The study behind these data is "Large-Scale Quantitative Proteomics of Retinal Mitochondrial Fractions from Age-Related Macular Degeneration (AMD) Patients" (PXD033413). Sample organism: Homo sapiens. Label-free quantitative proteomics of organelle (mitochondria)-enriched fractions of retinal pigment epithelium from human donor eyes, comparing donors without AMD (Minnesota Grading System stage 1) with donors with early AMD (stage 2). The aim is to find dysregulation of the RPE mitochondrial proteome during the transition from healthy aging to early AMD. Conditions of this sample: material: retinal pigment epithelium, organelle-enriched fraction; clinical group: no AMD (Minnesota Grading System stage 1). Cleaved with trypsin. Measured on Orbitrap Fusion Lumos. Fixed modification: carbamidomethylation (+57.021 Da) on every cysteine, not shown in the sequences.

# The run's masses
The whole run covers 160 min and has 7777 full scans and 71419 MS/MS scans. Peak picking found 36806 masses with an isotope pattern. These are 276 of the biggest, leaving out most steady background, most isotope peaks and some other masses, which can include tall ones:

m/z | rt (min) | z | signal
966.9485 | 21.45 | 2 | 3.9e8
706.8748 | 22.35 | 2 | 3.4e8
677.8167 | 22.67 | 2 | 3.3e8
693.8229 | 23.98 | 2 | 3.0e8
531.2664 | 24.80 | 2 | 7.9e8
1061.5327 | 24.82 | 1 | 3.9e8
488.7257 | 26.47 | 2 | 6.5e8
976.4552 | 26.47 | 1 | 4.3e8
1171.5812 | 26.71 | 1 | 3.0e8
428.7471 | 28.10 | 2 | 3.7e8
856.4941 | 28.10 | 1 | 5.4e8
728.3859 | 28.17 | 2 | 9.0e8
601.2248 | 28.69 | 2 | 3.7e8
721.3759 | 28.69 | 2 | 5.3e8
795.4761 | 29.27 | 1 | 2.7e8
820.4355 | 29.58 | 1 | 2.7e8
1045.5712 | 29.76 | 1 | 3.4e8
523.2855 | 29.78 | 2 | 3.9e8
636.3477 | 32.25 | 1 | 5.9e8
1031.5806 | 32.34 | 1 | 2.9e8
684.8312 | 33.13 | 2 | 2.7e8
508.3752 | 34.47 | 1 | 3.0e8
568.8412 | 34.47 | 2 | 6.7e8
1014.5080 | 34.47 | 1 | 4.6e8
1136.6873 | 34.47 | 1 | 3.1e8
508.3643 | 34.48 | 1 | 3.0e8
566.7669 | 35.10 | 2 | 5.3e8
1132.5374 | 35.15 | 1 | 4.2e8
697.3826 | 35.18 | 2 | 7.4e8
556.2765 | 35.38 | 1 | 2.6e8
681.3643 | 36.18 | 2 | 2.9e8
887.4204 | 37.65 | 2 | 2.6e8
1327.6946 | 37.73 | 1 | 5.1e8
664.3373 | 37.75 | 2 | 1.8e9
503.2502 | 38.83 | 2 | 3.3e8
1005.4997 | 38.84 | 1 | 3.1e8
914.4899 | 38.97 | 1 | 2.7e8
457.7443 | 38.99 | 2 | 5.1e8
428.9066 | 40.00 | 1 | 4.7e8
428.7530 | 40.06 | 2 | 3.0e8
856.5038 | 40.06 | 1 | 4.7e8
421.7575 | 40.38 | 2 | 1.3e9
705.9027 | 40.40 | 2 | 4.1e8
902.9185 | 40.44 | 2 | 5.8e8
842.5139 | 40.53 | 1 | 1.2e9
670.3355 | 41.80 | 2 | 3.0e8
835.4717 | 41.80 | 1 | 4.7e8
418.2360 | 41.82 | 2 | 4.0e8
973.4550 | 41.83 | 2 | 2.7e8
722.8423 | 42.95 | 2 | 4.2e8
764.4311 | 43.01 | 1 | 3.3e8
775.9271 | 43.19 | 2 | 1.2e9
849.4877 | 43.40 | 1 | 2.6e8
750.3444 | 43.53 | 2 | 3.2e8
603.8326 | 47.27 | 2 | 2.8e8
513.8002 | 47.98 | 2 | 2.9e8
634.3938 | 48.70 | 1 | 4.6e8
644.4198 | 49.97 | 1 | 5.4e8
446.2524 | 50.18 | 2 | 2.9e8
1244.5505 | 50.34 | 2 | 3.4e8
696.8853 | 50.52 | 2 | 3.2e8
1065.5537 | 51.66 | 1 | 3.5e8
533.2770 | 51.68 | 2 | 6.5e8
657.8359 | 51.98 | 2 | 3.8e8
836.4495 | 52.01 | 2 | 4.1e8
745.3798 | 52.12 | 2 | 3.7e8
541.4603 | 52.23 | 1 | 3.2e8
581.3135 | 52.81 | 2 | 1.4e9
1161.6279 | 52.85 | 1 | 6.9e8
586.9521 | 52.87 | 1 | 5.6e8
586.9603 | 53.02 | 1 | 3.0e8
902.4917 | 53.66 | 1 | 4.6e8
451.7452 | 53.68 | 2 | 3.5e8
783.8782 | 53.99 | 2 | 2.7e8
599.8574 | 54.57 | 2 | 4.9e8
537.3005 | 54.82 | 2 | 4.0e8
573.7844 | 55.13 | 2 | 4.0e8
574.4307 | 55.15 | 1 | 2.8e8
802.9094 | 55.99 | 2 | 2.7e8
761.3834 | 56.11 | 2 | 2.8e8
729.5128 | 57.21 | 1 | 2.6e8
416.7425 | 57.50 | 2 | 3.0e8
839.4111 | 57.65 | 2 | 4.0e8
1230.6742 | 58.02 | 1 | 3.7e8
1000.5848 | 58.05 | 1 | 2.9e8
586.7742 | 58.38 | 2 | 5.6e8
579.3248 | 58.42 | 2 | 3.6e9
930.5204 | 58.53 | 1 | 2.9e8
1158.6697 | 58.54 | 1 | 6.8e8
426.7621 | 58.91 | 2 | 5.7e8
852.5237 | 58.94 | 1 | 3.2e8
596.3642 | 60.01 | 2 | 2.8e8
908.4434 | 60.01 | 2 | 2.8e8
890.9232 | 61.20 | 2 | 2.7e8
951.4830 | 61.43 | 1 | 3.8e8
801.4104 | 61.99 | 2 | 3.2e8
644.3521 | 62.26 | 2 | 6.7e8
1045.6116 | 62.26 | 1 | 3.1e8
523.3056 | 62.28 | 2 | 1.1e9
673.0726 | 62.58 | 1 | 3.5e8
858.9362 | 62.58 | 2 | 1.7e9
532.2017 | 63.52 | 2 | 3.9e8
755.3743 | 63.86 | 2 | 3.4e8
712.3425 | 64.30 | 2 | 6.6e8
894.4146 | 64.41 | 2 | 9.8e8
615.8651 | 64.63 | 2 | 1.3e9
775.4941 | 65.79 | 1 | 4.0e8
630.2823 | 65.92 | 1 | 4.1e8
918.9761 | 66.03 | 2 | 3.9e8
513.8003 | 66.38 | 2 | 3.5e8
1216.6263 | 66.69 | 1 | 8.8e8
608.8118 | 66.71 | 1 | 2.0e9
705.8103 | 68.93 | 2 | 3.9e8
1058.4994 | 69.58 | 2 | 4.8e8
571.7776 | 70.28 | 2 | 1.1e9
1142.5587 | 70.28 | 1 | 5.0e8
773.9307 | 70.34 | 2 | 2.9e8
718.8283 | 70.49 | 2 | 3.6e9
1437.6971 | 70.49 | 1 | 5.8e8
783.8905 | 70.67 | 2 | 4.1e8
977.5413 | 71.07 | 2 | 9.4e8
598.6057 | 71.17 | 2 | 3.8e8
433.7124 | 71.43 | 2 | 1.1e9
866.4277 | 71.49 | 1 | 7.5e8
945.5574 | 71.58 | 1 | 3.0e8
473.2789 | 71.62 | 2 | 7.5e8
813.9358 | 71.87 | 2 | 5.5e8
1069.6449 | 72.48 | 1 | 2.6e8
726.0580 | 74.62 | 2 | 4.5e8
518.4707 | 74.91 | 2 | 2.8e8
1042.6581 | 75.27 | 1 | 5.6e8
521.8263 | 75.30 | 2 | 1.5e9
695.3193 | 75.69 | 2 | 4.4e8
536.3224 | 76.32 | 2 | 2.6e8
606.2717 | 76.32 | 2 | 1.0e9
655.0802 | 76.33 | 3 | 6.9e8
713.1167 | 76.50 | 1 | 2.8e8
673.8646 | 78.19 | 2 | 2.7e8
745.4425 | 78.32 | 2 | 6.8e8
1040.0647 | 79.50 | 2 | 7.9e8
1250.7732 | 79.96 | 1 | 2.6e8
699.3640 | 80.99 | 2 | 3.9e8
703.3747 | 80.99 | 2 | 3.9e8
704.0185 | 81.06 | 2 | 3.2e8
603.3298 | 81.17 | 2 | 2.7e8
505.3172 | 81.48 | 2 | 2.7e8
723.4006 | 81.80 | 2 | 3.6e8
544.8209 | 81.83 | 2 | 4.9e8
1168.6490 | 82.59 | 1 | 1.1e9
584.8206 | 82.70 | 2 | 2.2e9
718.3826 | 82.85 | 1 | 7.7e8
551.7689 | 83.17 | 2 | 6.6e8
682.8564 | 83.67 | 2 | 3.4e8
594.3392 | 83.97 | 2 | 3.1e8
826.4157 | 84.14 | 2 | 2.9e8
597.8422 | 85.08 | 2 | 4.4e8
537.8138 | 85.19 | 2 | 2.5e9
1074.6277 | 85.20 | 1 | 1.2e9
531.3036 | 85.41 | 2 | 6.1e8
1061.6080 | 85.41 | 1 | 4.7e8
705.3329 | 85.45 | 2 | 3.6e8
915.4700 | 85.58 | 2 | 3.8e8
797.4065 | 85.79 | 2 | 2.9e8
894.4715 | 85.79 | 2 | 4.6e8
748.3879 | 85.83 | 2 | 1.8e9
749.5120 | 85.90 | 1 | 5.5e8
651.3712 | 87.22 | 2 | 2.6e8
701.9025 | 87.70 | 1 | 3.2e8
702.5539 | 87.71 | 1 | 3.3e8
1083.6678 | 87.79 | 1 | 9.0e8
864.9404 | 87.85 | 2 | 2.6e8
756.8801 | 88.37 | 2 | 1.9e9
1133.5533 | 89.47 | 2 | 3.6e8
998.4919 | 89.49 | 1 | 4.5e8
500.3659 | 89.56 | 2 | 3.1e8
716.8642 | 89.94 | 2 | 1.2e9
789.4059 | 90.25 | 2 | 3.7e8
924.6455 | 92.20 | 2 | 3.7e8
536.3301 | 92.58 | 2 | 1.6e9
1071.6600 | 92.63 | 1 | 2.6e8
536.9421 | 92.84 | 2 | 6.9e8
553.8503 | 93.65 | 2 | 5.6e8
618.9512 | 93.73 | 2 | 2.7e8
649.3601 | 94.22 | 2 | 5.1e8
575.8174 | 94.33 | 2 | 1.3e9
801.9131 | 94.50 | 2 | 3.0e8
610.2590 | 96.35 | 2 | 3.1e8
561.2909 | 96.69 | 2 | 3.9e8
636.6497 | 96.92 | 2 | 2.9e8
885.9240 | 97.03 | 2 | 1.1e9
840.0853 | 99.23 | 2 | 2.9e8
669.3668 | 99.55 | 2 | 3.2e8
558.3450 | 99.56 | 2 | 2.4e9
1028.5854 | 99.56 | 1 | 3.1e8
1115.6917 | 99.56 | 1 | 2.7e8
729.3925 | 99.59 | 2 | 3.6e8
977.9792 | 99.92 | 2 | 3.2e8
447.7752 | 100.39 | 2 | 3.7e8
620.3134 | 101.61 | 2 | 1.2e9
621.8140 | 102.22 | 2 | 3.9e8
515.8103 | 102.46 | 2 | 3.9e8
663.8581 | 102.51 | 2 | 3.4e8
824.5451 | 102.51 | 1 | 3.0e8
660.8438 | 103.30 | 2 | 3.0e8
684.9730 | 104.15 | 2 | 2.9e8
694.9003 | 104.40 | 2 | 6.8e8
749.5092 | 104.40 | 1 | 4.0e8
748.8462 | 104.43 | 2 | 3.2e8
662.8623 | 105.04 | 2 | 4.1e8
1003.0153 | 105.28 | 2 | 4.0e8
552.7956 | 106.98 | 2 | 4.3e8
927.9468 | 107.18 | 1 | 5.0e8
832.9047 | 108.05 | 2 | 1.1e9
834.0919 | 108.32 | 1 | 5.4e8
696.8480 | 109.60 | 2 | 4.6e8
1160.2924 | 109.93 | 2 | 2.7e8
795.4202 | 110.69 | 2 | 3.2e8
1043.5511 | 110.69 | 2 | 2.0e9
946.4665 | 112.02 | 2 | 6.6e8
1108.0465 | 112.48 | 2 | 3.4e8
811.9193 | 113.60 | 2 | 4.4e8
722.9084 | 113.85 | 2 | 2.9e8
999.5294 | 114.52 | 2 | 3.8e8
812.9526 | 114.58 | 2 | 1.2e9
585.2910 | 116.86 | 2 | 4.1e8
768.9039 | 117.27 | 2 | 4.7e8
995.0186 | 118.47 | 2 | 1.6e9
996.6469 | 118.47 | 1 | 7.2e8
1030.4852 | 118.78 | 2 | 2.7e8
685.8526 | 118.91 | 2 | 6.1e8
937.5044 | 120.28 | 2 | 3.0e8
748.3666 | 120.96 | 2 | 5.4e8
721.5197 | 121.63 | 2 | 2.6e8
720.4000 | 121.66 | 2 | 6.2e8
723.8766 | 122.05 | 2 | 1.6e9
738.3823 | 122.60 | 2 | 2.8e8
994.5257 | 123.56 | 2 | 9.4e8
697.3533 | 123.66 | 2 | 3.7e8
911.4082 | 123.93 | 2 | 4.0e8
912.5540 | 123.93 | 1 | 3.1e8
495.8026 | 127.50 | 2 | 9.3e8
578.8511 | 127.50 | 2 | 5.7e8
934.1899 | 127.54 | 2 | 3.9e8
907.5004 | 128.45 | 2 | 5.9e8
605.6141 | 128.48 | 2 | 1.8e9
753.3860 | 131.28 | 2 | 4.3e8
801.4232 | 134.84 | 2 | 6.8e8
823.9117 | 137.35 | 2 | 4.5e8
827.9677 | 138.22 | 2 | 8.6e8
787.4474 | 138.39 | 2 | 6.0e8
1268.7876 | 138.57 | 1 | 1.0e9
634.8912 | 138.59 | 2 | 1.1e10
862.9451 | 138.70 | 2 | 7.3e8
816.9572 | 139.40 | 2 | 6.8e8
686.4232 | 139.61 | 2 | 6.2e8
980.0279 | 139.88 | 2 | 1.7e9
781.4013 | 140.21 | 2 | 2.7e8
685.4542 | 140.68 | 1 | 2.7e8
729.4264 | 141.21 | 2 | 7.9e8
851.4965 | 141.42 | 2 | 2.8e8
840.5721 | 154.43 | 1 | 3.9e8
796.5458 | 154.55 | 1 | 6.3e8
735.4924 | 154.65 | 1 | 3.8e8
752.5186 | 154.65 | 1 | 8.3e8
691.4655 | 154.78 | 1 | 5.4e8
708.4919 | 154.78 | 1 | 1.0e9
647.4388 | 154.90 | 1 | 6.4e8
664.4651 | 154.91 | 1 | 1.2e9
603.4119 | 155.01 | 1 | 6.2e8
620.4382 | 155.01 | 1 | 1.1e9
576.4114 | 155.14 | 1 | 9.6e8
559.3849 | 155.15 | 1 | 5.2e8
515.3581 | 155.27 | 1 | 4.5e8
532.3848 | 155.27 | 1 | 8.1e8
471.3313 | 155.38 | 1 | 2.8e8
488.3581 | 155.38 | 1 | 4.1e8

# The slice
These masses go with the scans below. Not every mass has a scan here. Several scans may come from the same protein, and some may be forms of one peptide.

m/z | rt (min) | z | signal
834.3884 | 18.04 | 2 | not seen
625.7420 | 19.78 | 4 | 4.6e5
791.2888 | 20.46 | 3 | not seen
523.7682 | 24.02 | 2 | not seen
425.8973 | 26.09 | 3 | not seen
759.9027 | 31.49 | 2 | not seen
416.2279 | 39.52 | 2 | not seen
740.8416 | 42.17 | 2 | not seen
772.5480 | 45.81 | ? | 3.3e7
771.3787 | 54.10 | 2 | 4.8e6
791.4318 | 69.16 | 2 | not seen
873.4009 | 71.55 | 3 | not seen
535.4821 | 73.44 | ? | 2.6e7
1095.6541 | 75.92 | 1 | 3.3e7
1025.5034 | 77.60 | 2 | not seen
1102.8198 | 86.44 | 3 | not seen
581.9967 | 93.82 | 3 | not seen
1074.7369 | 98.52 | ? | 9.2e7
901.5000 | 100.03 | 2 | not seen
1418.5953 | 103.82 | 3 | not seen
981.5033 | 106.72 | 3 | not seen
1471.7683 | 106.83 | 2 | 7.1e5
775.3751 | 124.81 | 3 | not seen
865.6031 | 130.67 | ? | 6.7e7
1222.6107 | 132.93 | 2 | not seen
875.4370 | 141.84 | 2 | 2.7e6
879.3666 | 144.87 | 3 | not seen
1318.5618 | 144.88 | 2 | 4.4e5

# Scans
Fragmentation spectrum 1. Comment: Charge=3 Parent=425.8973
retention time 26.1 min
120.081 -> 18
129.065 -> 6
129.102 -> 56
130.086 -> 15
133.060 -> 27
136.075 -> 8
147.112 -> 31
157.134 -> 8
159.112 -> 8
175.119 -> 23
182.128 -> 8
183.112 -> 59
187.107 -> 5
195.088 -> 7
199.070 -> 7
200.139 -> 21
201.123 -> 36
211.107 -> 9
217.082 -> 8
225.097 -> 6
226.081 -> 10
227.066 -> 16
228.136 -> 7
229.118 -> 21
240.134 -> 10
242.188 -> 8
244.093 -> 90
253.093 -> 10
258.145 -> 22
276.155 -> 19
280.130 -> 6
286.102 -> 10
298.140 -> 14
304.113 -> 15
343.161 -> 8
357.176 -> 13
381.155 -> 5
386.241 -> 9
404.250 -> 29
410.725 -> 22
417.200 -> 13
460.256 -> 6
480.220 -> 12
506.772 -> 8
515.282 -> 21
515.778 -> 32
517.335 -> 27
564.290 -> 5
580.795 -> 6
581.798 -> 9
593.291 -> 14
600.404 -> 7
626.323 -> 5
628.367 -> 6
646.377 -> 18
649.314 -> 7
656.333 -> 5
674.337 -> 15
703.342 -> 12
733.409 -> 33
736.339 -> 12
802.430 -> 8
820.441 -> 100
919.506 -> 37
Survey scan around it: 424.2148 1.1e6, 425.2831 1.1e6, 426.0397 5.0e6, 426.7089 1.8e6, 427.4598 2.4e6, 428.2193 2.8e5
Annotation:
| m/z | ion |
|---|---|
| 147.112 | y1 |
| 276.155 | y2 |
| 404.250 | y3 |
| 517.335 | y4 |
| 646.377 | y5 |
| 733.409 | y6 |
| 820.441 | y7 |
| 410.725 | y7^2+ |
| 919.506 | y8 |
| 460.256 | y8^2+ |
| 581.798 | y10^2+ |
| 229.118 | b2 |
| 357.176 | b3 |
| 129.102 | y1-H2O |
| 130.086 | y1-NH3 |
| 258.145 | y2-H2O |
| 386.241 | y3-H2O |
| 628.367 | y5-H2O |
| 802.430 | y7-H2O |
| 515.282 | y9-H2O^2+ |
| 515.778 | y9-NH3^2+ |
| 211.107 | b2-H2O |
| 201.123 | a2 |
| 159.112 | internal-VS-CO |
| 187.107 | internal-VS |
| 199.070 | internal-SE-H2O |
| 200.139 | internal-QV-CO |
| 217.082 | internal-SE |
| 228.136 | internal-QV |
| 242.188 | internal-IK |
| 244.093 | internal-DQ |
| 286.102 | internal-SSE-H2O |
| 304.113 | internal-SSE |
| 343.161 | internal-DQV |
| 417.200 | internal-SSEI |
Possible sequences: {"LDQVSSEIKEK": "almost certain, 99%"}
Protein: Very-long-chain 3-oxoacyl-CoA reductase (HSD17B12, Q53GQ0)

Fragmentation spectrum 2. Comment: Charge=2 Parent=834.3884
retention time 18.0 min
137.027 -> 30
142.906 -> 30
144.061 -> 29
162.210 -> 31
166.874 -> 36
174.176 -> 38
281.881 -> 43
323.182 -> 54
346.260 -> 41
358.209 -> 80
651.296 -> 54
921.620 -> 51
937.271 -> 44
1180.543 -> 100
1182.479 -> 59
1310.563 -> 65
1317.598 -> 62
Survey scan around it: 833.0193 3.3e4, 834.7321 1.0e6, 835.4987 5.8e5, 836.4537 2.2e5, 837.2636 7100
Annotation:
| m/z | ion |
|---|---|
| 358.209 | y3 |
| 1180.543 | y10 |
| 1317.598 | y11 |
| 651.296 | b6 |
| 1182.479 | b11 |
| 1310.563 | b12 |
Possible sequences: {"AAAHHYGAQCDKPNK": "highly likely, 90%"}
Protein: NADH dehydrogenase [ubiquinone] 1 alpha subcomplex subunit 8 (NDUFA8, P51970)

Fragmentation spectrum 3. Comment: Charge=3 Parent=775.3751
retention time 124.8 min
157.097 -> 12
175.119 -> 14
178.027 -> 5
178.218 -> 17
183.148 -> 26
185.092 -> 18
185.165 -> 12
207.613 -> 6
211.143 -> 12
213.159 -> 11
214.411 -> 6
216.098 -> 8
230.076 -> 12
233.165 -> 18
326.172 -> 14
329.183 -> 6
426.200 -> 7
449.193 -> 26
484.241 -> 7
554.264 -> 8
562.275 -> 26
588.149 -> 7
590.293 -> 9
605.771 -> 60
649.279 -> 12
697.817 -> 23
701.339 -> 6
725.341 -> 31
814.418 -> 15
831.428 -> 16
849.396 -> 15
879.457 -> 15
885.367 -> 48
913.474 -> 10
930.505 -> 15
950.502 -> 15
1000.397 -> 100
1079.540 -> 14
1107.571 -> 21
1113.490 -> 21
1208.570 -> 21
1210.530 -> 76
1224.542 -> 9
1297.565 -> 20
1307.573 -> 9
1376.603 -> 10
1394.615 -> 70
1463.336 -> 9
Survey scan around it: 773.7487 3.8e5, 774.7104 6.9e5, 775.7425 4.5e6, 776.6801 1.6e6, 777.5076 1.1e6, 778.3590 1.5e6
Annotation:
| m/z | ion |
|---|---|
| 175.119 | y1 |
| 449.193 | y3 |
| 562.275 | y4 |
| 725.341 | y5 |
| 885.367 | y6 |
| 1000.397 | y7 |
| 1113.490 | y8 |
| 1210.530 | y9 |
| 605.771 | y9^2+ |
| 1297.565 | y10 |
| 649.279 | y10^2+ |
| 1394.615 | y11 |
| 697.817 | y11^2+ |
| 590.293 | b5 |
| 831.428 | b8 |
| 930.505 | b9 |
| 1376.603 | y11-H2O |
| 814.418 | b8-NH3 |
| 913.474 | b9-NH3 |
| 233.165 | a2 |
| 157.097 | internal-PS-CO |
| 183.148 | internal-PI-CO |
| 185.092 | internal-PS |
| 211.143 | internal-PI |
| 326.172 | internal-PID |
| 329.183 | internal-SLGA |
Possible sequences: {"FLQNSLGAVPSPIDCYLCNR": "almost certain, 99%"}
Protein: Cystathionine gamma-lyase (CTH, P32929)

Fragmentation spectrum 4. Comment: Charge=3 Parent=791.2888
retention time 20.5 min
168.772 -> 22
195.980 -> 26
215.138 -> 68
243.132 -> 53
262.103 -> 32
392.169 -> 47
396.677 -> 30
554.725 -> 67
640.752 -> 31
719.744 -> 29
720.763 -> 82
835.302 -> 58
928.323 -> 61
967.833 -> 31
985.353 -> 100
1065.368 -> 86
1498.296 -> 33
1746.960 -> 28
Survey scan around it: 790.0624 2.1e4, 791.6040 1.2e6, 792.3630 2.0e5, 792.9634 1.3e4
Annotation:
| m/z | ion |
|---|---|
| 392.169 | y3 |
| 396.677 | y6^2+ |
| 554.725 | y9^2+ |
| 640.752 | y11^2+ |
| 720.763 | y12^2+ |
| 835.302 | y14^2+ |
| 928.323 | y16^2+ |
| 985.353 | y17^2+ |
| 1065.368 | y18^2+ |
| 243.132 | b2 |
| 215.138 | a2 |
Possible sequences: {"LECNGENDCGDNSDERDCGR": "highly likely, 90%"}
Protein: Complement component C6 (C6, P13671)

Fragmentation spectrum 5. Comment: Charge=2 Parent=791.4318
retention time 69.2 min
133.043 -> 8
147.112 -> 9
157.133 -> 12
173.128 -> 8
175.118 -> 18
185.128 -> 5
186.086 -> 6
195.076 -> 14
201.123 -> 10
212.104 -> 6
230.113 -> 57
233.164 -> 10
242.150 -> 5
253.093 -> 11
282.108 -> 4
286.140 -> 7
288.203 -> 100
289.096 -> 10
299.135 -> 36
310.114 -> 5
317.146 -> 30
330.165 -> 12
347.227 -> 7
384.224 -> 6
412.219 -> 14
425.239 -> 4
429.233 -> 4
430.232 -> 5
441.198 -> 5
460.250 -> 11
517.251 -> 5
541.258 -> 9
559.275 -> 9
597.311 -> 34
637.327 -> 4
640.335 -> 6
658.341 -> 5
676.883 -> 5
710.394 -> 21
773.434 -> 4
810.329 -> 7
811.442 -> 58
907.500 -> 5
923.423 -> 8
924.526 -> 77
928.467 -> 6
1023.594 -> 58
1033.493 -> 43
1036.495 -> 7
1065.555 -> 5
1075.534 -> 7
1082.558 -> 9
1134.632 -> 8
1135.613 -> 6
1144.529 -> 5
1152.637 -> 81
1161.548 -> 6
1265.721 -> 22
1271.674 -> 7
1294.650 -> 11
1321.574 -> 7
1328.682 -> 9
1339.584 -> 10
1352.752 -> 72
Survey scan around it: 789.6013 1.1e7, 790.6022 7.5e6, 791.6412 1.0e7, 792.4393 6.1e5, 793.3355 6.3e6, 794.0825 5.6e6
Annotation:
| m/z | ion |
|---|---|
| 175.118 | y1 |
| 288.203 | y2 |
| 460.250 | y4 |
| 597.311 | y5 |
| 710.394 | y6 |
| 811.442 | y7 |
| 924.526 | y8 |
| 1023.594 | y9 |
| 1152.637 | y10 |
| 1265.721 | y11 |
| 1352.752 | y12 |
| 676.883 | y12^2+ |
| 230.113 | b2 |
| 317.146 | b3 |
| 430.232 | b4 |
| 559.275 | b5 |
| 658.341 | b6 |
| 907.500 | y8-NH3 |
| 1134.632 | y10-H2O |
| 1135.613 | y10-NH3 |
| 212.104 | b2-H2O |
| 299.135 | b3-H2O |
| 412.219 | b4-H2O |
| 541.258 | b5-H2O |
| 640.335 | b6-H2O |
| 173.128 | internal-SI-CO |
| 201.123 | internal-SI |
| 286.140 | internal-GDI |
| 310.114 | internal-HGD |
| 330.165 | internal-SIE |
| 429.233 | internal-SIEV |
Possible sequences: {"TQSIEVLTLHGDIR": "almost certain, 99%"}
Protein: Low-density lipoprotein receptor-related protein 2 (LRP2, P98164)

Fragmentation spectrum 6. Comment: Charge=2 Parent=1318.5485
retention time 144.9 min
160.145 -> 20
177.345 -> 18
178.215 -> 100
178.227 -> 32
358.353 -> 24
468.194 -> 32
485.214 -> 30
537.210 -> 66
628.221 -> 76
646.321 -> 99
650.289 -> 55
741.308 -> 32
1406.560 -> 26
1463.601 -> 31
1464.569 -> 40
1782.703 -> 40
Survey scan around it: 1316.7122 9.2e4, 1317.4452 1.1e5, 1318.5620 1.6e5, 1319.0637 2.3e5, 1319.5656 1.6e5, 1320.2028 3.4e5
Annotation:
| m/z | ion |
|---|---|
| 646.321 | y5 |
| 1406.560 | y11 |
| 1463.601 | y12 |
| 1782.703 | y15 |
| 468.194 | b4 |
| 628.221 | b5 |
| 741.308 | b6 |
Possible sequences: {"CPIN(-17.03)CLLGDFGPWSDCDPCIEK": "less likely, 35%", "other": "more likely than not, 65%"}
Protein: Complement component C6 (C6, P13671), if the peptide is right

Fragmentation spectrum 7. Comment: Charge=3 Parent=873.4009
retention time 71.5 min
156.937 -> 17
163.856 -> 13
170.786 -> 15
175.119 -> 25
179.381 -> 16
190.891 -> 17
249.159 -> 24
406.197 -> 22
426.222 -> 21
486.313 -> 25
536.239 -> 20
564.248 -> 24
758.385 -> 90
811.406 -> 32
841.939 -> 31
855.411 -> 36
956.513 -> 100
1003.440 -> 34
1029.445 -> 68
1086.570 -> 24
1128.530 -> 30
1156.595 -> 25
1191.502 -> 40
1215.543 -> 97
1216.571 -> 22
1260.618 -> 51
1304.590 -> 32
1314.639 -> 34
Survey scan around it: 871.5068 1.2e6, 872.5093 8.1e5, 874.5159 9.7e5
Annotation:
| m/z | ion |
|---|---|
| 175.119 | y1 |
| 426.222 | y3 |
| 1029.445 | y8 |
| 1128.530 | y9 |
| 1215.543 | y10 |
| 1314.639 | y11 |
| 1003.440 | b9 |
| 1191.502 | b11 |
| 1304.590 | b12 |
Possible sequences: {"YMNGHSDVVMGLVSVNCESLHNR": "highly likely, 90%"}
Protein: Cystathionine gamma-lyase (CTH, P32929)

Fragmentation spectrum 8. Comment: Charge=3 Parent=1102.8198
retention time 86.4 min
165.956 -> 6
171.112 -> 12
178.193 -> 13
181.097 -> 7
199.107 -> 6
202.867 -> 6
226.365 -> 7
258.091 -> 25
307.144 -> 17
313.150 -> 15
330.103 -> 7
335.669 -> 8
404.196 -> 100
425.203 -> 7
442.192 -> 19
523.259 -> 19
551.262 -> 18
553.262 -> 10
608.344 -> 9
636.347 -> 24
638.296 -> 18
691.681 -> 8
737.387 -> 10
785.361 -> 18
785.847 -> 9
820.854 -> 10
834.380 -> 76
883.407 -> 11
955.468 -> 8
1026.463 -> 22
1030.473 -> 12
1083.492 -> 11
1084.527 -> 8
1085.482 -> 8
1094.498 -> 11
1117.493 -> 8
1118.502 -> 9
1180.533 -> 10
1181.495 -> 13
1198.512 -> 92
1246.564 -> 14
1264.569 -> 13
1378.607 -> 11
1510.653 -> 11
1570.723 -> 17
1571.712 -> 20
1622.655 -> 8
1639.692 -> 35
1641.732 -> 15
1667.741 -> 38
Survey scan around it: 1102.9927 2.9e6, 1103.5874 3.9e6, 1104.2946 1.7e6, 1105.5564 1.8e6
Annotation:
| m/z | ion |
|---|---|
| 307.144 | y2 |
| 404.196 | y3 |
| 551.262 | y4 |
| 638.296 | y5 |
| 785.361 | y6 |
| 955.468 | y8 |
| 1570.723 | y13 |
| 785.847 | y13^2+ |
| 1667.741 | y14 |
| 834.380 | y14^2+ |
| 523.259 | b5 |
| 636.347 | b6 |
| 737.387 | b7 |
| 1026.463 | b9 |
| 1083.492 | b10 |
| 1198.512 | b11 |
| 1510.653 | b14 |
| 1639.692 | b15 |
| 1378.607 | b25^2+ |
| 1181.495 | b11-NH3 |
| 1622.655 | b15-NH3 |
| 171.112 | internal-GL |
| 181.097 | internal-PT-H2O |
| 199.107 | internal-PT |
| 258.091 | internal-PC |
| 313.150 | internal-PTN |
| 425.203 | internal-EPPT |
| 442.192 | internal-PTNE |
| 553.262 | internal-PPTEQ |
Possible sequences: {"LASNHLTCEGDPTNEPPTEQCGLFSFPCK": "almost certain, 99%"}
Protein: Low-density lipoprotein receptor-related protein 2 (LRP2, P98164)

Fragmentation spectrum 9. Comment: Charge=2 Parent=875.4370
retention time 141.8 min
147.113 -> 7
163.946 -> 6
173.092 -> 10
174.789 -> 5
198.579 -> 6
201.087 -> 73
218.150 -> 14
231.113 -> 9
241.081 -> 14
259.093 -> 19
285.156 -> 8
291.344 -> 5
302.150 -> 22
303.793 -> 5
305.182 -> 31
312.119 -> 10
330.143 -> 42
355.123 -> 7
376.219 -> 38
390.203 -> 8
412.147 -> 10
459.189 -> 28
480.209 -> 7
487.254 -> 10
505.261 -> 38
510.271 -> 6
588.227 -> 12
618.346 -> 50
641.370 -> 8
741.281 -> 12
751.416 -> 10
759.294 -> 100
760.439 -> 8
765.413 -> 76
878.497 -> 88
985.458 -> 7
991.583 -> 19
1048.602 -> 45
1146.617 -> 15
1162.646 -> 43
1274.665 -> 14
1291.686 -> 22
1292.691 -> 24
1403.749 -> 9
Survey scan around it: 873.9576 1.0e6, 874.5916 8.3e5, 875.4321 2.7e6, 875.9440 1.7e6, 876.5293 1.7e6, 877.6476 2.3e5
Annotation:
| m/z | ion |
|---|---|
| 147.113 | y1 |
| 218.150 | y2 |
| 305.182 | y3 |
| 376.219 | y4 |
| 505.261 | y5 |
| 618.346 | y6 |
| 765.413 | y7 |
| 878.497 | y8 |
| 991.583 | y9 |
| 1048.602 | y10 |
| 1162.646 | y11 |
| 1291.686 | y12 |
| 330.143 | b3 |
| 459.189 | b4 |
| 588.227 | b5 |
| 759.294 | b7 |
| 985.458 | b9 |
| 487.254 | y5-H2O |
| 1274.665 | y12-NH3 |
| 741.281 | b7-H2O |
| 231.113 | a2 |
| 302.150 | a3 |
| 173.092 | internal-AE-CO |
| 201.087 | internal-AE |
| 241.081 | internal-EE-H2O |
| 259.093 | internal-EE |
| 285.156 | internal-NGL |
| 390.203 | internal-FLE |
| 1292.691 | y12 isotope |
Possible sequences: {"(-17.03)-QFAEENGLLFLEASAK": "almost certain, 99%"}
Protein: Ras-related protein Rab-14 (RAB14, P61106)

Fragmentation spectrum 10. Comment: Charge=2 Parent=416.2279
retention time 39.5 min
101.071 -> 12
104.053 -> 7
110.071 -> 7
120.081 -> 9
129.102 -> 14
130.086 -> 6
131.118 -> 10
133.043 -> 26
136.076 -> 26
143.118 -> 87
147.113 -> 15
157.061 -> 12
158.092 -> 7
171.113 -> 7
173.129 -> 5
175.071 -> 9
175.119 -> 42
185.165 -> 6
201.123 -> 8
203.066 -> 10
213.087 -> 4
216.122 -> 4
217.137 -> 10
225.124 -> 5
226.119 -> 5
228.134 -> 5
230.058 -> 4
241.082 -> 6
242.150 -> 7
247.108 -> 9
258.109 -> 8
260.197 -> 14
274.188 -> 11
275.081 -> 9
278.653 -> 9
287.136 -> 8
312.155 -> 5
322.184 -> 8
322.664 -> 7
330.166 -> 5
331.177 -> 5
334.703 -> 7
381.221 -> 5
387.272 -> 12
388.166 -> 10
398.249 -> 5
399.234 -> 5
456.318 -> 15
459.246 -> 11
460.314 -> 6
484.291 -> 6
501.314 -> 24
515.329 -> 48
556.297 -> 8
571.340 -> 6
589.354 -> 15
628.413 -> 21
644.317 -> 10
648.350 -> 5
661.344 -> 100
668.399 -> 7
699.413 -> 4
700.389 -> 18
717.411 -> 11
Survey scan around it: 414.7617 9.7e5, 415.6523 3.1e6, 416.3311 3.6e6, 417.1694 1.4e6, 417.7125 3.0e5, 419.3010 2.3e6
Annotation:
| m/z | ion |
|---|---|
| 175.119 | y1 |
| 274.188 | y2 |
| 387.272 | y3 |
| 501.314 | y4 |
| 661.344 | y5 |
| 331.177 | y5^2+ |
| 171.113 | b2 |
| 158.092 | y1-NH3 |
| 484.291 | y4-NH3 |
| 644.317 | y5-NH3 |
| 322.664 | y5-NH3^2+ |
| 143.118 | a2 |
| 388.166 | internal-ICN |
| 133.043 | imm(C(cam)) |
Possible sequences: {"GICNLVR": "almost certain, 98%"}
Protein: Protein HEG homolog 1 (HEG1, Q9ULI3)

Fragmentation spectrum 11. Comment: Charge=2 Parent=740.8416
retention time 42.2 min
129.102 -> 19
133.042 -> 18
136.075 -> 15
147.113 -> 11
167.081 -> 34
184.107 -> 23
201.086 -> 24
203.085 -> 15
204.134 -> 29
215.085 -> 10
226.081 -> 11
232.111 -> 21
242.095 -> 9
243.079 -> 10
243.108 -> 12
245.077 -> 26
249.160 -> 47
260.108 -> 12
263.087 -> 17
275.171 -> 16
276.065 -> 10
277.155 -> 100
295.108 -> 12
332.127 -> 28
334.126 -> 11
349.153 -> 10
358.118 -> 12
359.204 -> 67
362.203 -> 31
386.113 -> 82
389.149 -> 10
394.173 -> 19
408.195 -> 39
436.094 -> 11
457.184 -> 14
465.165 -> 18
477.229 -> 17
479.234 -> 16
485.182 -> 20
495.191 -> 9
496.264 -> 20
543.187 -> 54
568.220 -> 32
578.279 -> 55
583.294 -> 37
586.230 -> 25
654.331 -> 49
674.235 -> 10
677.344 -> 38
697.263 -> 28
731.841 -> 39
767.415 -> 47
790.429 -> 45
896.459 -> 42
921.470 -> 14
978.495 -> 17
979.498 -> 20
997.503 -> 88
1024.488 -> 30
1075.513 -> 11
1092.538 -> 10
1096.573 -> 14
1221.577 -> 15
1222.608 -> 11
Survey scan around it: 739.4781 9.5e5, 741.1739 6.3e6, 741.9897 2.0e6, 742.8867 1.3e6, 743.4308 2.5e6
Annotation:
| m/z | ion |
|---|---|
| 147.113 | y1 |
| 204.134 | y2 |
| 275.171 | y3 |
| 362.203 | y4 |
| 477.229 | y5 |
| 578.279 | y6 |
| 677.344 | y7 |
| 790.429 | y8 |
| 921.470 | y9 |
| 978.495 | y10 |
| 1092.538 | y11 |
| 1221.577 | y12 |
| 260.108 | b2 |
| 389.149 | b3 |
| 129.102 | y1-H2O |
| 1075.513 | y11-NH3 |
| 242.095 | b2-H2O |
| 243.079 | b2-NH3 |
| 485.182 | b4-H2O |
| 543.187 | b5-NH3 |
| 232.111 | a2 |
| 731.841 | parent-H2O^2+ |
| 979.498 | y10 isotope |
Possible sequences: {"QMENGMLVTDSAGK": "almost certain, 99%"}
Protein: Multidrug resistance-associated protein 1 (ABCC1, P33527)

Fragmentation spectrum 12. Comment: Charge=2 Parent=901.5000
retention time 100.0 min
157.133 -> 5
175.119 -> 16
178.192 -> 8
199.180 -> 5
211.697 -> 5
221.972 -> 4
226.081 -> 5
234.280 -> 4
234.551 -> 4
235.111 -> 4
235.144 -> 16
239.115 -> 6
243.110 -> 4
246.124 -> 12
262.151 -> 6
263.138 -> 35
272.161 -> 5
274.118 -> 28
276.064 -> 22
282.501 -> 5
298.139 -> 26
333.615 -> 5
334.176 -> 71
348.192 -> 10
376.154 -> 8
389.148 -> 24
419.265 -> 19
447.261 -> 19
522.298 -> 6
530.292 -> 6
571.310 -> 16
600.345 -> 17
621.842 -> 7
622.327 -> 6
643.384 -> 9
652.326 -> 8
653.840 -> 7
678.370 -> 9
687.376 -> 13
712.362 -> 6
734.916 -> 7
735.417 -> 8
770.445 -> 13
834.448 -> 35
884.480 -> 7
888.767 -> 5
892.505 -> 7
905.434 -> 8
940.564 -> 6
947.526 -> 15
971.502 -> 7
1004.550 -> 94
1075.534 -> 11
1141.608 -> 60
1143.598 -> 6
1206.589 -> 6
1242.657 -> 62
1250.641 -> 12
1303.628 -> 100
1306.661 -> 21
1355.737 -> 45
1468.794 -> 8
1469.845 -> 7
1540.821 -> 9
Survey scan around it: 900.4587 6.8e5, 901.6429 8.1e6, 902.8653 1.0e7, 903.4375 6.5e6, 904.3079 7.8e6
Annotation:
| m/z | ion |
|---|---|
| 175.119 | y1 |
| 262.151 | y2 |
| 600.345 | y6 |
| 687.376 | y7 |
| 834.448 | y8 |
| 947.526 | y9 |
| 1004.550 | y10 |
| 1141.608 | y11 |
| 571.310 | y11^2+ |
| 1242.657 | y12 |
| 1355.737 | y13 |
| 678.370 | y13^2+ |
| 734.916 | y14^2+ |
| 263.138 | b2 |
| 334.176 | b3 |
| 447.261 | b4 |
| 643.384 | b6-H2O |
| 235.144 | a2 |
| 419.265 | a4 |
| 892.505 | parent-H2O^2+ |
| 239.115 | internal-TH |
| 272.161 | internal-AIS |
| 348.192 | internal-YAI |
| 735.417 | y14^2+ isotope |
Possible sequences: {"VYAILTHGIFSGPAISR": "almost certain, 99%"}
Protein: Ribose-phosphate pyrophosphokinase 1 (PRPS1, P60891) (or a close relative)

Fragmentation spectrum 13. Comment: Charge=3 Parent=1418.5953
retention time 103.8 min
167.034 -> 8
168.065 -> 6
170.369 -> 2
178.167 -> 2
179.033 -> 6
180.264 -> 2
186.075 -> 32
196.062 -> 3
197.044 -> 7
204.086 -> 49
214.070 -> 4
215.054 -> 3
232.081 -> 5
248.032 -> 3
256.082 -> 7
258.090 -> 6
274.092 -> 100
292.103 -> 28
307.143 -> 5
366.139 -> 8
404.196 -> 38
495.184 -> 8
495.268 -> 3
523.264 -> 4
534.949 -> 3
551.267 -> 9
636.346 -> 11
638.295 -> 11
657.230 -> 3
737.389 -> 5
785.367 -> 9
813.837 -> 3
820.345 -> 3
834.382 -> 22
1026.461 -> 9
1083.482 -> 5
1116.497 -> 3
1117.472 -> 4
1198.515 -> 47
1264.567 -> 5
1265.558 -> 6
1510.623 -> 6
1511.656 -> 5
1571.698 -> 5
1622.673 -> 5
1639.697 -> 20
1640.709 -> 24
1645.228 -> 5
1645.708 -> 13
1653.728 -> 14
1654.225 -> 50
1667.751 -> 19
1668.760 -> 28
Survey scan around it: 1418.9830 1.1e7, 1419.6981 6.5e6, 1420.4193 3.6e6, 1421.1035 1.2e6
Annotation:
| m/z | ion |
|---|---|
| 307.143 | y2 |
| 404.196 | y3 |
| 551.267 | y4 |
| 638.295 | y5 |
| 785.367 | y6 |
| 1667.751 | y14 |
| 834.382 | y14^2+ |
| 523.264 | b5 |
| 636.346 | b6 |
| 737.389 | b7 |
| 1026.461 | b9 |
| 1083.482 | b10 |
| 1198.515 | b11 |
| 1639.697 | b15 |
| 820.345 | b15^2+ |
| 1622.673 | b15-NH3 |
| 495.268 | a5 |
| 168.065 | HexNAc-2H2O |
| 186.075 | HexNAc-H2O |
| 204.086 | HexNAc |
| 274.092 | NeuAc-H2O |
| 292.103 | NeuAc |
| 366.139 | HexHexNAc |
| 657.230 | HexHexNAcNeuAc |
| 1653.728 | Y0^2+ |
| 258.090 | internal-PC |
| 1640.709 | b15 isotope |
| 1654.225 | Y0^2+ isotope |
| 1668.760 | y14 isotope |
Possible sequences: {"LASNHLTCEGDPTNEPPTEQCGLFSFPCK and O-linked sugar of composition HexNAc1Hex1NeuAc2 (+947.323 Da), position not fixed by the fragments": "highly likely, 90%"}
Protein: Low-density lipoprotein receptor-related protein 2 (LRP2, P98164)

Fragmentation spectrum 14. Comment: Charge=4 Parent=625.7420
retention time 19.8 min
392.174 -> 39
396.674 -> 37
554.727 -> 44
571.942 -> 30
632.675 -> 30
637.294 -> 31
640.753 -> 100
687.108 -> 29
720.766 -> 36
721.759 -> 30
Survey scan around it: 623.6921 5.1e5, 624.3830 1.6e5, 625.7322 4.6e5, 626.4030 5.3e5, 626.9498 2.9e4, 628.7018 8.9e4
Compared with scan 4, this peptide measures about 128.09 Da heavier. The peaks in common include scan 4's y3, y6^2+, y9^2+, y11^2+ and y12^2+.
Annotation:
| m/z | ion |
|---|---|
| 392.174 | y3 |
| 396.674 | y6^2+ |
| 554.727 | y9^2+ |
| 640.753 | y11^2+ |
| 720.766 | y12^2+ |
Possible sequences: {"KLECNGENDCGDNSDERDCGR": "highly likely, 90%"}
Protein: Complement component C6 (C6, P13671)

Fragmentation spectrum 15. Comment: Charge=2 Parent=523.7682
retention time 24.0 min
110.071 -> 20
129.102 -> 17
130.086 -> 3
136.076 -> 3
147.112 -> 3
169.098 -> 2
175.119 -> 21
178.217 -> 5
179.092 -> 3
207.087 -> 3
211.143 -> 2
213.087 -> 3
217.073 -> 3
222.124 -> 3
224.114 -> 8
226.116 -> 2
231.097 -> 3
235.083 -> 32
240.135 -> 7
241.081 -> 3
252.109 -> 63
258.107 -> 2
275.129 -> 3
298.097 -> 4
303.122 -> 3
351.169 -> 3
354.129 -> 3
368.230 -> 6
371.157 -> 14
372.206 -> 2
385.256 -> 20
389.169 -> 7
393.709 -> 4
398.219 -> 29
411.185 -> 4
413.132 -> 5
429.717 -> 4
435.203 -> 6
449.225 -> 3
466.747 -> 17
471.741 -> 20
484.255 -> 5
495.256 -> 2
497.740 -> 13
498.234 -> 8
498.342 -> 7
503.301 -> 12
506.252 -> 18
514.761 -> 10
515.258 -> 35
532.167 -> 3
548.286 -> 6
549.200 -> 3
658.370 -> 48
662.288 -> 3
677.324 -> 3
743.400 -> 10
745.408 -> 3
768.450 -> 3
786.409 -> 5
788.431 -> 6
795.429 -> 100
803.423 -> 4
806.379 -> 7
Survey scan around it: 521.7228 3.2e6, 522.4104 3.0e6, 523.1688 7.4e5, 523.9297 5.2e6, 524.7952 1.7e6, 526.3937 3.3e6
Annotation:
| m/z | ion |
|---|---|
| 175.119 | y1 |
| 385.256 | y3 |
| 498.342 | y4 |
| 658.370 | y5 |
| 795.429 | y6 |
| 398.219 | y6^2+ |
| 466.747 | y7^2+ |
| 252.109 | b2 |
| 389.169 | b3 |
| 549.200 | b4 |
| 662.288 | b5 |
| 368.230 | y3-NH3 |
| 235.083 | b2-NH3 |
| 371.157 | b3-H2O |
| 532.167 | b4-NH3 |
| 224.114 | a2 |
| 514.761 | parent-H2O^2+ |
| 515.258 | parent-NH3^2+ |
| 211.143 | internal-IP |
| 298.097 | internal-HC |
| 411.185 | internal-HCI |
| 110.071 | imm(H) |
Possible sequences: {"NHHCIPLR": "almost certain, 99%"}
Protein: Low-density lipoprotein receptor-related protein 2 (LRP2, P98164)

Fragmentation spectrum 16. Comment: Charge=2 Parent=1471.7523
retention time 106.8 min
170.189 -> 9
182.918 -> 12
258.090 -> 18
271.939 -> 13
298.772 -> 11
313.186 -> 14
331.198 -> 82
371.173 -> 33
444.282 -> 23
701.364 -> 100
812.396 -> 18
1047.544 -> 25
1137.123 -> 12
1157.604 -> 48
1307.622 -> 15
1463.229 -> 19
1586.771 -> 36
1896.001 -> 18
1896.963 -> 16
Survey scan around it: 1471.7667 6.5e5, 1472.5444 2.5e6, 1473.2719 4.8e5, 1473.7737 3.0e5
Annotation:
| m/z | ion |
|---|---|
| 331.198 | y3 |
| 444.282 | y4 |
| 701.364 | y6 |
| 1047.544 | y9 |
| 1157.604 | b11 |
| 1586.771 | b15 |
| 1896.001 | b18 |
| 313.186 | y3-H2O |
| 812.396 | y7-NH3 |
| 1463.229 | parent-NH3^2+ |
| 258.090 | internal-PC |
| 371.173 | internal-PCI |
Possible sequences: {"SVLRPSQFGGQPCTAPLVAFQPCIPSK": "about even, 60%", "other": "about even, 40%"}
Protein: Complement component C6 (C6, P13671), if the peptide is right

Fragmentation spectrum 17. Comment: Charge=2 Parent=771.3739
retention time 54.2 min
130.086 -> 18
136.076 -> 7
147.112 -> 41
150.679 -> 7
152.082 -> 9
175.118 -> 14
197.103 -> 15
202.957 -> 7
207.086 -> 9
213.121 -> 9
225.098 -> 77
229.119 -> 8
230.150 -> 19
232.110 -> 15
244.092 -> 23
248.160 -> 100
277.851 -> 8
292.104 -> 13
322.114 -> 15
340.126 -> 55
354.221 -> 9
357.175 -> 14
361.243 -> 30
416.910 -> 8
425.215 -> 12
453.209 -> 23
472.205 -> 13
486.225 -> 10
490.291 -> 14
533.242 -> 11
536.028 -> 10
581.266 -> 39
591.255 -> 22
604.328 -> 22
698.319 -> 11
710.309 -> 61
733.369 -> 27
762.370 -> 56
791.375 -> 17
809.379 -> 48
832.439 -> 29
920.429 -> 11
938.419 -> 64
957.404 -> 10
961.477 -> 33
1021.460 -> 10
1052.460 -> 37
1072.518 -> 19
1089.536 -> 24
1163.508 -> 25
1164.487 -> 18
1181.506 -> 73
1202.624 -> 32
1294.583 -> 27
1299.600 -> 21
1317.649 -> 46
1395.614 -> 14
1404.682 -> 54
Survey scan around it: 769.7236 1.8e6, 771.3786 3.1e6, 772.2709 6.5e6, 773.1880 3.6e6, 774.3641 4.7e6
Annotation:
| m/z | ion |
|---|---|
| 147.112 | y1 |
| 248.160 | y2 |
| 361.243 | y3 |
| 490.291 | y4 |
| 604.328 | y5 |
| 733.369 | y6 |
| 832.439 | y7 |
| 961.477 | y8 |
| 1089.536 | y9 |
| 1202.624 | y10 |
| 1317.649 | y11 |
| 1404.682 | y12 |
| 225.098 | b2 |
| 340.126 | b3 |
| 453.209 | b4 |
| 581.266 | b5 |
| 710.309 | b6 |
| 809.379 | b7 |
| 938.419 | b8 |
| 1052.460 | b9 |
| 1181.506 | b10 |
| 591.255 | b10^2+ |
| 1294.583 | b11 |
| 698.319 | b12^2+ |
| 130.086 | y1-NH3 |
| 230.150 | y2-H2O |
| 1072.518 | y9-NH3 |
| 207.086 | b2-H2O |
| 322.114 | b3-H2O |
| 1164.487 | b10-NH3 |
| 197.103 | a2 |
| 425.215 | a4 |
| 762.370 | parent-H2O^2+ |
| 229.119 | internal-DL |
| 244.092 | internal-EN |
| 357.175 | internal-DLQ |
| 472.205 | internal-EVEN |
Possible sequences: {"HSDLQEVENEITK": "almost certain, 99%"}
Protein: Protein HEG homolog 1 (HEG1, Q9ULI3)

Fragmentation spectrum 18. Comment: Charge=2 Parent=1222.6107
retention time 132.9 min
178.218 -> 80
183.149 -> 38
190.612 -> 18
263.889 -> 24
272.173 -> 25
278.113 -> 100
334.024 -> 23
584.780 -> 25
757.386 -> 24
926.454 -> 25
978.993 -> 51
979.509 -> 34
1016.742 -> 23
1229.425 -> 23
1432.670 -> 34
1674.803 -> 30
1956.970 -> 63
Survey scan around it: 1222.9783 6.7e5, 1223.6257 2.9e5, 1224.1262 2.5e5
Annotation:
| m/z | ion |
|---|---|
| 272.173 | y2 |
| 1432.670 | y13 |
| 1956.970 | y18 |
| 978.993 | y18^2+ |
| 278.113 | b2 |
Possible sequences: {"YNPIPSVQLMGNGFHFLAGEPR": "about even, 60%", "other": "about even, 40%"}
Protein: Complement component C6 (C6, P13671), if the peptide is right

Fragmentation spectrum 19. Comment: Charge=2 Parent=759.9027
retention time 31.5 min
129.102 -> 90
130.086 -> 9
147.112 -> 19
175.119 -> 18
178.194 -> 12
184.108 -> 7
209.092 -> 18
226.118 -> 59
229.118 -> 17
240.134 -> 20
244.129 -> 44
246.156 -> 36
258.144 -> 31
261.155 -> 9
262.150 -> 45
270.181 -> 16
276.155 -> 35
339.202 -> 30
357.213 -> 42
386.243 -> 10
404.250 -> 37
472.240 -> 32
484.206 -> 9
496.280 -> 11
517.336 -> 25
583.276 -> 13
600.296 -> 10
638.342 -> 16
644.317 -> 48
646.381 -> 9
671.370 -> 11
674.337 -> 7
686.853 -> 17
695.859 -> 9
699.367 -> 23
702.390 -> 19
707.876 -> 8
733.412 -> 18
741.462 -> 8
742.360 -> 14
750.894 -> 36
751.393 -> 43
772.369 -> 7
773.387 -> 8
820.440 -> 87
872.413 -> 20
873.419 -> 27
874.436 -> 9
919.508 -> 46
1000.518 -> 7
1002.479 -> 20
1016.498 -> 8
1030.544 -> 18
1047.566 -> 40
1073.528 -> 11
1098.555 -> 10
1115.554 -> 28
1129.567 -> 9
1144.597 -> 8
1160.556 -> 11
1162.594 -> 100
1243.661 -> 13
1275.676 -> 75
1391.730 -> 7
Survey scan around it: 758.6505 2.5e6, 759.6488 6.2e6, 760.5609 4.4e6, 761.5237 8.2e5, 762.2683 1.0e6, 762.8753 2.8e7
Relative to scan 1, this peptide measures about 243.12 Da heavier. The peaks in common include scan 1's y1, y2, y3, y4, y5, y6, y7 and y8. Shifted by that mass: that scan's b2 to 472.240 (b4 here), b3 to 600.296 (b5 here).
Annotation:
| m/z | ion |
|---|---|
| 147.112 | y1 |
| 276.155 | y2 |
| 404.250 | y3 |
| 517.336 | y4 |
| 646.381 | y5 |
| 733.412 | y6 |
| 820.440 | y7 |
| 919.508 | y8 |
| 1047.566 | y9 |
| 1162.594 | y10 |
| 1275.676 | y11 |
| 638.342 | y11^2+ |
| 702.390 | y12^2+ |
| 244.129 | b2 |
| 357.213 | b3 |
| 472.240 | b4 |
| 600.296 | b5 |
| 699.367 | b6 |
| 1002.479 | b9 |
| 1115.554 | b10 |
| 1243.661 | b11 |
| 686.853 | b12^2+ |
| 129.102 | y1-H2O |
| 130.086 | y1-NH3 |
| 258.144 | y2-H2O |
| 386.243 | y3-H2O |
| 1030.544 | y9-NH3 |
| 226.118 | b2-H2O |
| 339.202 | b3-H2O |
| 583.276 | b5-NH3 |
| 671.370 | a6 |
| 750.894 | parent-H2O^2+ |
| 751.393 | parent-NH3^2+ |
| 229.118 | internal-LD |
Possible sequences: {"DKLDQVSSEIKEK": "almost certain, 99%"}
Protein: Very-long-chain 3-oxoacyl-CoA reductase (HSD17B12, Q53GQ0)

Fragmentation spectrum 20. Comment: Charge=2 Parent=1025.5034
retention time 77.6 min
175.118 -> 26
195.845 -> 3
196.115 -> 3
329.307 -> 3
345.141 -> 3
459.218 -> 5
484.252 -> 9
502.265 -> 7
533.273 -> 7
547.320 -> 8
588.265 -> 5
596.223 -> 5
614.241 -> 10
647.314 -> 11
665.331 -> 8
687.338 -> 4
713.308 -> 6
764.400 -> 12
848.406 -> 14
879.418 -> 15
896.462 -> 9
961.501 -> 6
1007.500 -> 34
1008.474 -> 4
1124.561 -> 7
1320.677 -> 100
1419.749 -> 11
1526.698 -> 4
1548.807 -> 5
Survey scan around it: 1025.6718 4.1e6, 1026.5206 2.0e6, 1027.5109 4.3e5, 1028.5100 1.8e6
Annotation:
| m/z | ion |
|---|---|
| 175.118 | y1 |
| 547.320 | y5 |
| 848.406 | y8 |
| 961.501 | y9 |
| 1124.561 | y10 |
| 1320.677 | y12 |
| 1419.749 | y13 |
| 1548.807 | y14 |
| 345.141 | b4 |
Possible sequences: {"AGDTREVPVYIGEDSTIAR selected as M+1": "highly likely, 90%"}
Protein: Synemin (SYNM, O15061)

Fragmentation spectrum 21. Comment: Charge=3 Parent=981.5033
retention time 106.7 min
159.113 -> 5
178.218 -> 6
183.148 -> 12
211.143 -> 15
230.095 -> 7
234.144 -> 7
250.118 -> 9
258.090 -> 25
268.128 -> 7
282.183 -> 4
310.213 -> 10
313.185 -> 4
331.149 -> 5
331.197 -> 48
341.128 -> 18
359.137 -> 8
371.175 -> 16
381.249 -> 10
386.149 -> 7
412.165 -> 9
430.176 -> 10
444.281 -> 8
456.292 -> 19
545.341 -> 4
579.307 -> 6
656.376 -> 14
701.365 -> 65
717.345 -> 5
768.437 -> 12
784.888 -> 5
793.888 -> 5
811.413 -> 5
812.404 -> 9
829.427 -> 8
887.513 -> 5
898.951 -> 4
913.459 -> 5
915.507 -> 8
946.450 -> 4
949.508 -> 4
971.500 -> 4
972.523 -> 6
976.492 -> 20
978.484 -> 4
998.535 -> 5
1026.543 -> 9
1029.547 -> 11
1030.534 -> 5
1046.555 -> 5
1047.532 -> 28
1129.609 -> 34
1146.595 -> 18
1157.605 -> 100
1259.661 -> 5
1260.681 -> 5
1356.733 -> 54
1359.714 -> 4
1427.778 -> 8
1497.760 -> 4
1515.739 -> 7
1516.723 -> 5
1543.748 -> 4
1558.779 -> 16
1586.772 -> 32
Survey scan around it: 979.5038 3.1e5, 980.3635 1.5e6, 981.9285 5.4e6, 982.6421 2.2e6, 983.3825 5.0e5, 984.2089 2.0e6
Annotation:
| m/z | ion |
|---|---|
| 234.144 | y2 |
| 331.197 | y3 |
| 444.281 | y4 |
| 701.365 | y6 |
| 829.427 | y7 |
| 976.492 | y8 |
| 1047.532 | y9 |
| 1146.595 | y10 |
| 1356.733 | y12 |
| 1427.778 | y13 |
| 456.292 | b4 |
| 768.437 | b7 |
| 915.507 | b8 |
| 972.523 | b9 |
| 1029.547 | b10 |
| 1157.605 | b11 |
| 579.307 | b11^2+ |
| 1515.739 | b14 |
| 1586.772 | b15 |
| 793.888 | b15^2+ |
| 898.951 | b17^2+ |
| 313.185 | y3-H2O |
| 811.413 | y7-H2O |
| 812.404 | y7-NH3 |
| 282.183 | b3-H2O |
| 784.888 | b15-H2O^2+ |
| 159.113 | a2 |
| 887.513 | a8 |
| 1129.609 | a11 |
| 1558.779 | a15 |
| 183.148 | internal-PL-CO |
| 211.143 | internal-PL |
| 230.095 | internal-PC-CO |
| 258.090 | internal-PC |
| 310.213 | internal-PLV |
| 341.128 | internal-PCT-H2O |
| 359.137 | internal-PCT |
| 371.175 | internal-PCI |
| 381.249 | internal-APLV |
| 386.149 | internal-QPC |
| 430.176 | internal-PCTA |
| 656.376 | internal-PLVAFQ |
Possible sequences: {"SVLRPSQFGGQPCTAPLVAFQPCIPSK": "almost certain, 99%"}
Protein: Complement component C6 (C6, P13671)

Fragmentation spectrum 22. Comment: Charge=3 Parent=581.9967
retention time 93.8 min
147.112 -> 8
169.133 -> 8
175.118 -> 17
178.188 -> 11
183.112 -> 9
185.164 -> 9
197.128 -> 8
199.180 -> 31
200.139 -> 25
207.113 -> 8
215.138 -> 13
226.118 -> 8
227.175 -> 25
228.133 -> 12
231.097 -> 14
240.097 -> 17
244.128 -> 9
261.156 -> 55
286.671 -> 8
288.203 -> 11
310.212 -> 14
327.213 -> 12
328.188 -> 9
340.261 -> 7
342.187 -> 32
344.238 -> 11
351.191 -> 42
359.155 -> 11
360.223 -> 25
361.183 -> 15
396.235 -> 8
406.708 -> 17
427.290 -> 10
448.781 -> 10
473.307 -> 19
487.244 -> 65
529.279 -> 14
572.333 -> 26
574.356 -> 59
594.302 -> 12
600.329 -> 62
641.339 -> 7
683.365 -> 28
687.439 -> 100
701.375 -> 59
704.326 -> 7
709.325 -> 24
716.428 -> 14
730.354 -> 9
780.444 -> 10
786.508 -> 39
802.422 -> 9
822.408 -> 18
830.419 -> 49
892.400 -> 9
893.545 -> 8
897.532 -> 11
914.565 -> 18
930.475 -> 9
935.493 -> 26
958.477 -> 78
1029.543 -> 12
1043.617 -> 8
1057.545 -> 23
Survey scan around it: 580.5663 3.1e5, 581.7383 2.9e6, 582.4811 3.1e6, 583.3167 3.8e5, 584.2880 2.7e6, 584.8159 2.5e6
Annotation: no assignments
Possible sequences: no reliable match

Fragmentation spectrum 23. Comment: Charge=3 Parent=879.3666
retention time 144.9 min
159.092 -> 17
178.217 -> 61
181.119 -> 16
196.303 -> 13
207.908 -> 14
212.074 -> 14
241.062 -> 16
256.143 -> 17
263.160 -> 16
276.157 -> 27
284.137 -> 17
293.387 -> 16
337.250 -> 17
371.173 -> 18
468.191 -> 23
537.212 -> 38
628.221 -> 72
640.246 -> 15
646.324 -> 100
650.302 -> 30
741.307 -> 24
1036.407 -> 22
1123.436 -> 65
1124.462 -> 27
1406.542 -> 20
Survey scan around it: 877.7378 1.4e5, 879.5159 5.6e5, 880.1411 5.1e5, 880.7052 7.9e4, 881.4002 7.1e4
Annotation:
| m/z | ion |
|---|---|
| 276.157 | y2 |
| 646.324 | y5 |
| 1036.407 | y8 |
| 1123.436 | y9 |
| 371.173 | b3 |
| 468.191 | b4 |
| 628.221 | b5 |
| 741.307 | b6 |
| 1124.462 | y19-H2O^2+ |
| 256.143 | internal-PW-CO |
| 284.137 | internal-PW |
| 159.092 | imm(W) |
Possible sequences: {"CPIN(-17.03)CLLGDFGPWSDCDPCIEK": "about even, 40%", "other": "about even, 60%"}
Protein: Complement component C6 (C6, P13671), if the peptide is right

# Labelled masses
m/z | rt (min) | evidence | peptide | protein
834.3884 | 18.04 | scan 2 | AAAHHYGAQCDKPNK | NDUFA8
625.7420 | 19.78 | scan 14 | KLECNGENDCGDNSDERDCGR | C6
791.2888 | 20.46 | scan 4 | LECNGENDCGDNSDERDCGR | C6
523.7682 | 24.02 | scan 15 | NHHCIPLR | LRP2
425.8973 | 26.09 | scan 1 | LDQVSSEIKEK | HSD17B12
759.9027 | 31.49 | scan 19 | DKLDQVSSEIKEK | HSD17B12
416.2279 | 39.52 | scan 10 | GICNLVR | HEG1
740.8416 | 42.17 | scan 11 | QMENGMLVTDSAGK | ABCC1
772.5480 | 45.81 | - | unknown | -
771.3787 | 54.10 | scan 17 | HSDLQEVENEITK | HEG1
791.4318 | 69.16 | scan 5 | TQSIEVLTLHGDIR | LRP2
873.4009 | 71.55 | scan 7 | YMNGHSDVVMGLVSVNCESLHNR | CTH
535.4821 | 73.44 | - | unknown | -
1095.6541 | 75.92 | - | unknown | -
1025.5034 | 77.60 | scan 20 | AGDTREVPVYIGEDSTIAR selected as M+1 | SYNM
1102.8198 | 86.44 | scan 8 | LASNHLTCEGDPTNEPPTEQCGLFSFPCK | LRP2
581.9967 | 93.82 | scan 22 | unknown | -
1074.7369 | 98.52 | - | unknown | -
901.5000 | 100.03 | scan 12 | VYAILTHGIFSGPAISR | PRPS1 (or a close relative)
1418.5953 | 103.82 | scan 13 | LASNHLTCEGDPTNEPPTEQCGLFSFPCK + O-linked sugar of composition HexNAc1Hex1NeuAc2 (+947.323 Da) (site open) | LRP2
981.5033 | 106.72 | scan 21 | SVLRPSQFGGQPCTAPLVAFQPCIPSK | C6
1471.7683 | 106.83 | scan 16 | SVLRPSQFGGQPCTAPLVAFQPCIPSK (uncertain) | C6, if the peptide is right
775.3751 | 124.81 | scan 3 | FLQNSLGAVPSPIDCYLCNR | CTH
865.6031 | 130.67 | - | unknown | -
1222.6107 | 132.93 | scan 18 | YNPIPSVQLMGNGFHFLAGEPR (uncertain) | C6, if the peptide is right
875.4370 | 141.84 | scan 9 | (-17.03)-QFAEENGLLFLEASAK | RAB14
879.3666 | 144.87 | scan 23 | CPIN(-17.03)CLLGDFGPWSDCDPCIEK (only a guess) | C6, if the peptide is right
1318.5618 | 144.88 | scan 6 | CPIN(-17.03)CLLGDFGPWSDCDPCIEK (only a guess) | C6, if the peptide is right

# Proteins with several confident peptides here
- Scans 1 and 19: 2 peptides of Very-long-chain 3-oxoacyl-CoA reductase (HSD17B12, Q53GQ0). These scans cover residues 85-97 of its 312 residues.
- Scans 3 and 7: 2 peptides of Cystathionine gamma-lyase (CTH, P32929). These scans cover residues 213-235 and 238-257 of its 405 residues.
- Scans 4, 14 and 21: 3 peptides of Complement component C6 (C6, P13671). These scans cover residues 105-131 and 155-175 of its 934 residues. Scans 6, 16, 18 and 23 may belong here too.
- Scans 5, 8, 13 and 15: 3 peptides of Low-density lipoprotein receptor-related protein 2 (LRP2, P98164). These scans cover residues 1006-1034, 1842-1855 and 3729-3736 of its 4655 residues.
- Scans 10 and 17: 2 peptides of Protein HEG homolog 1 (HEG1, Q9ULI3). These scans cover residues 1060-1066 and 1086-1098 of its 1381 residues.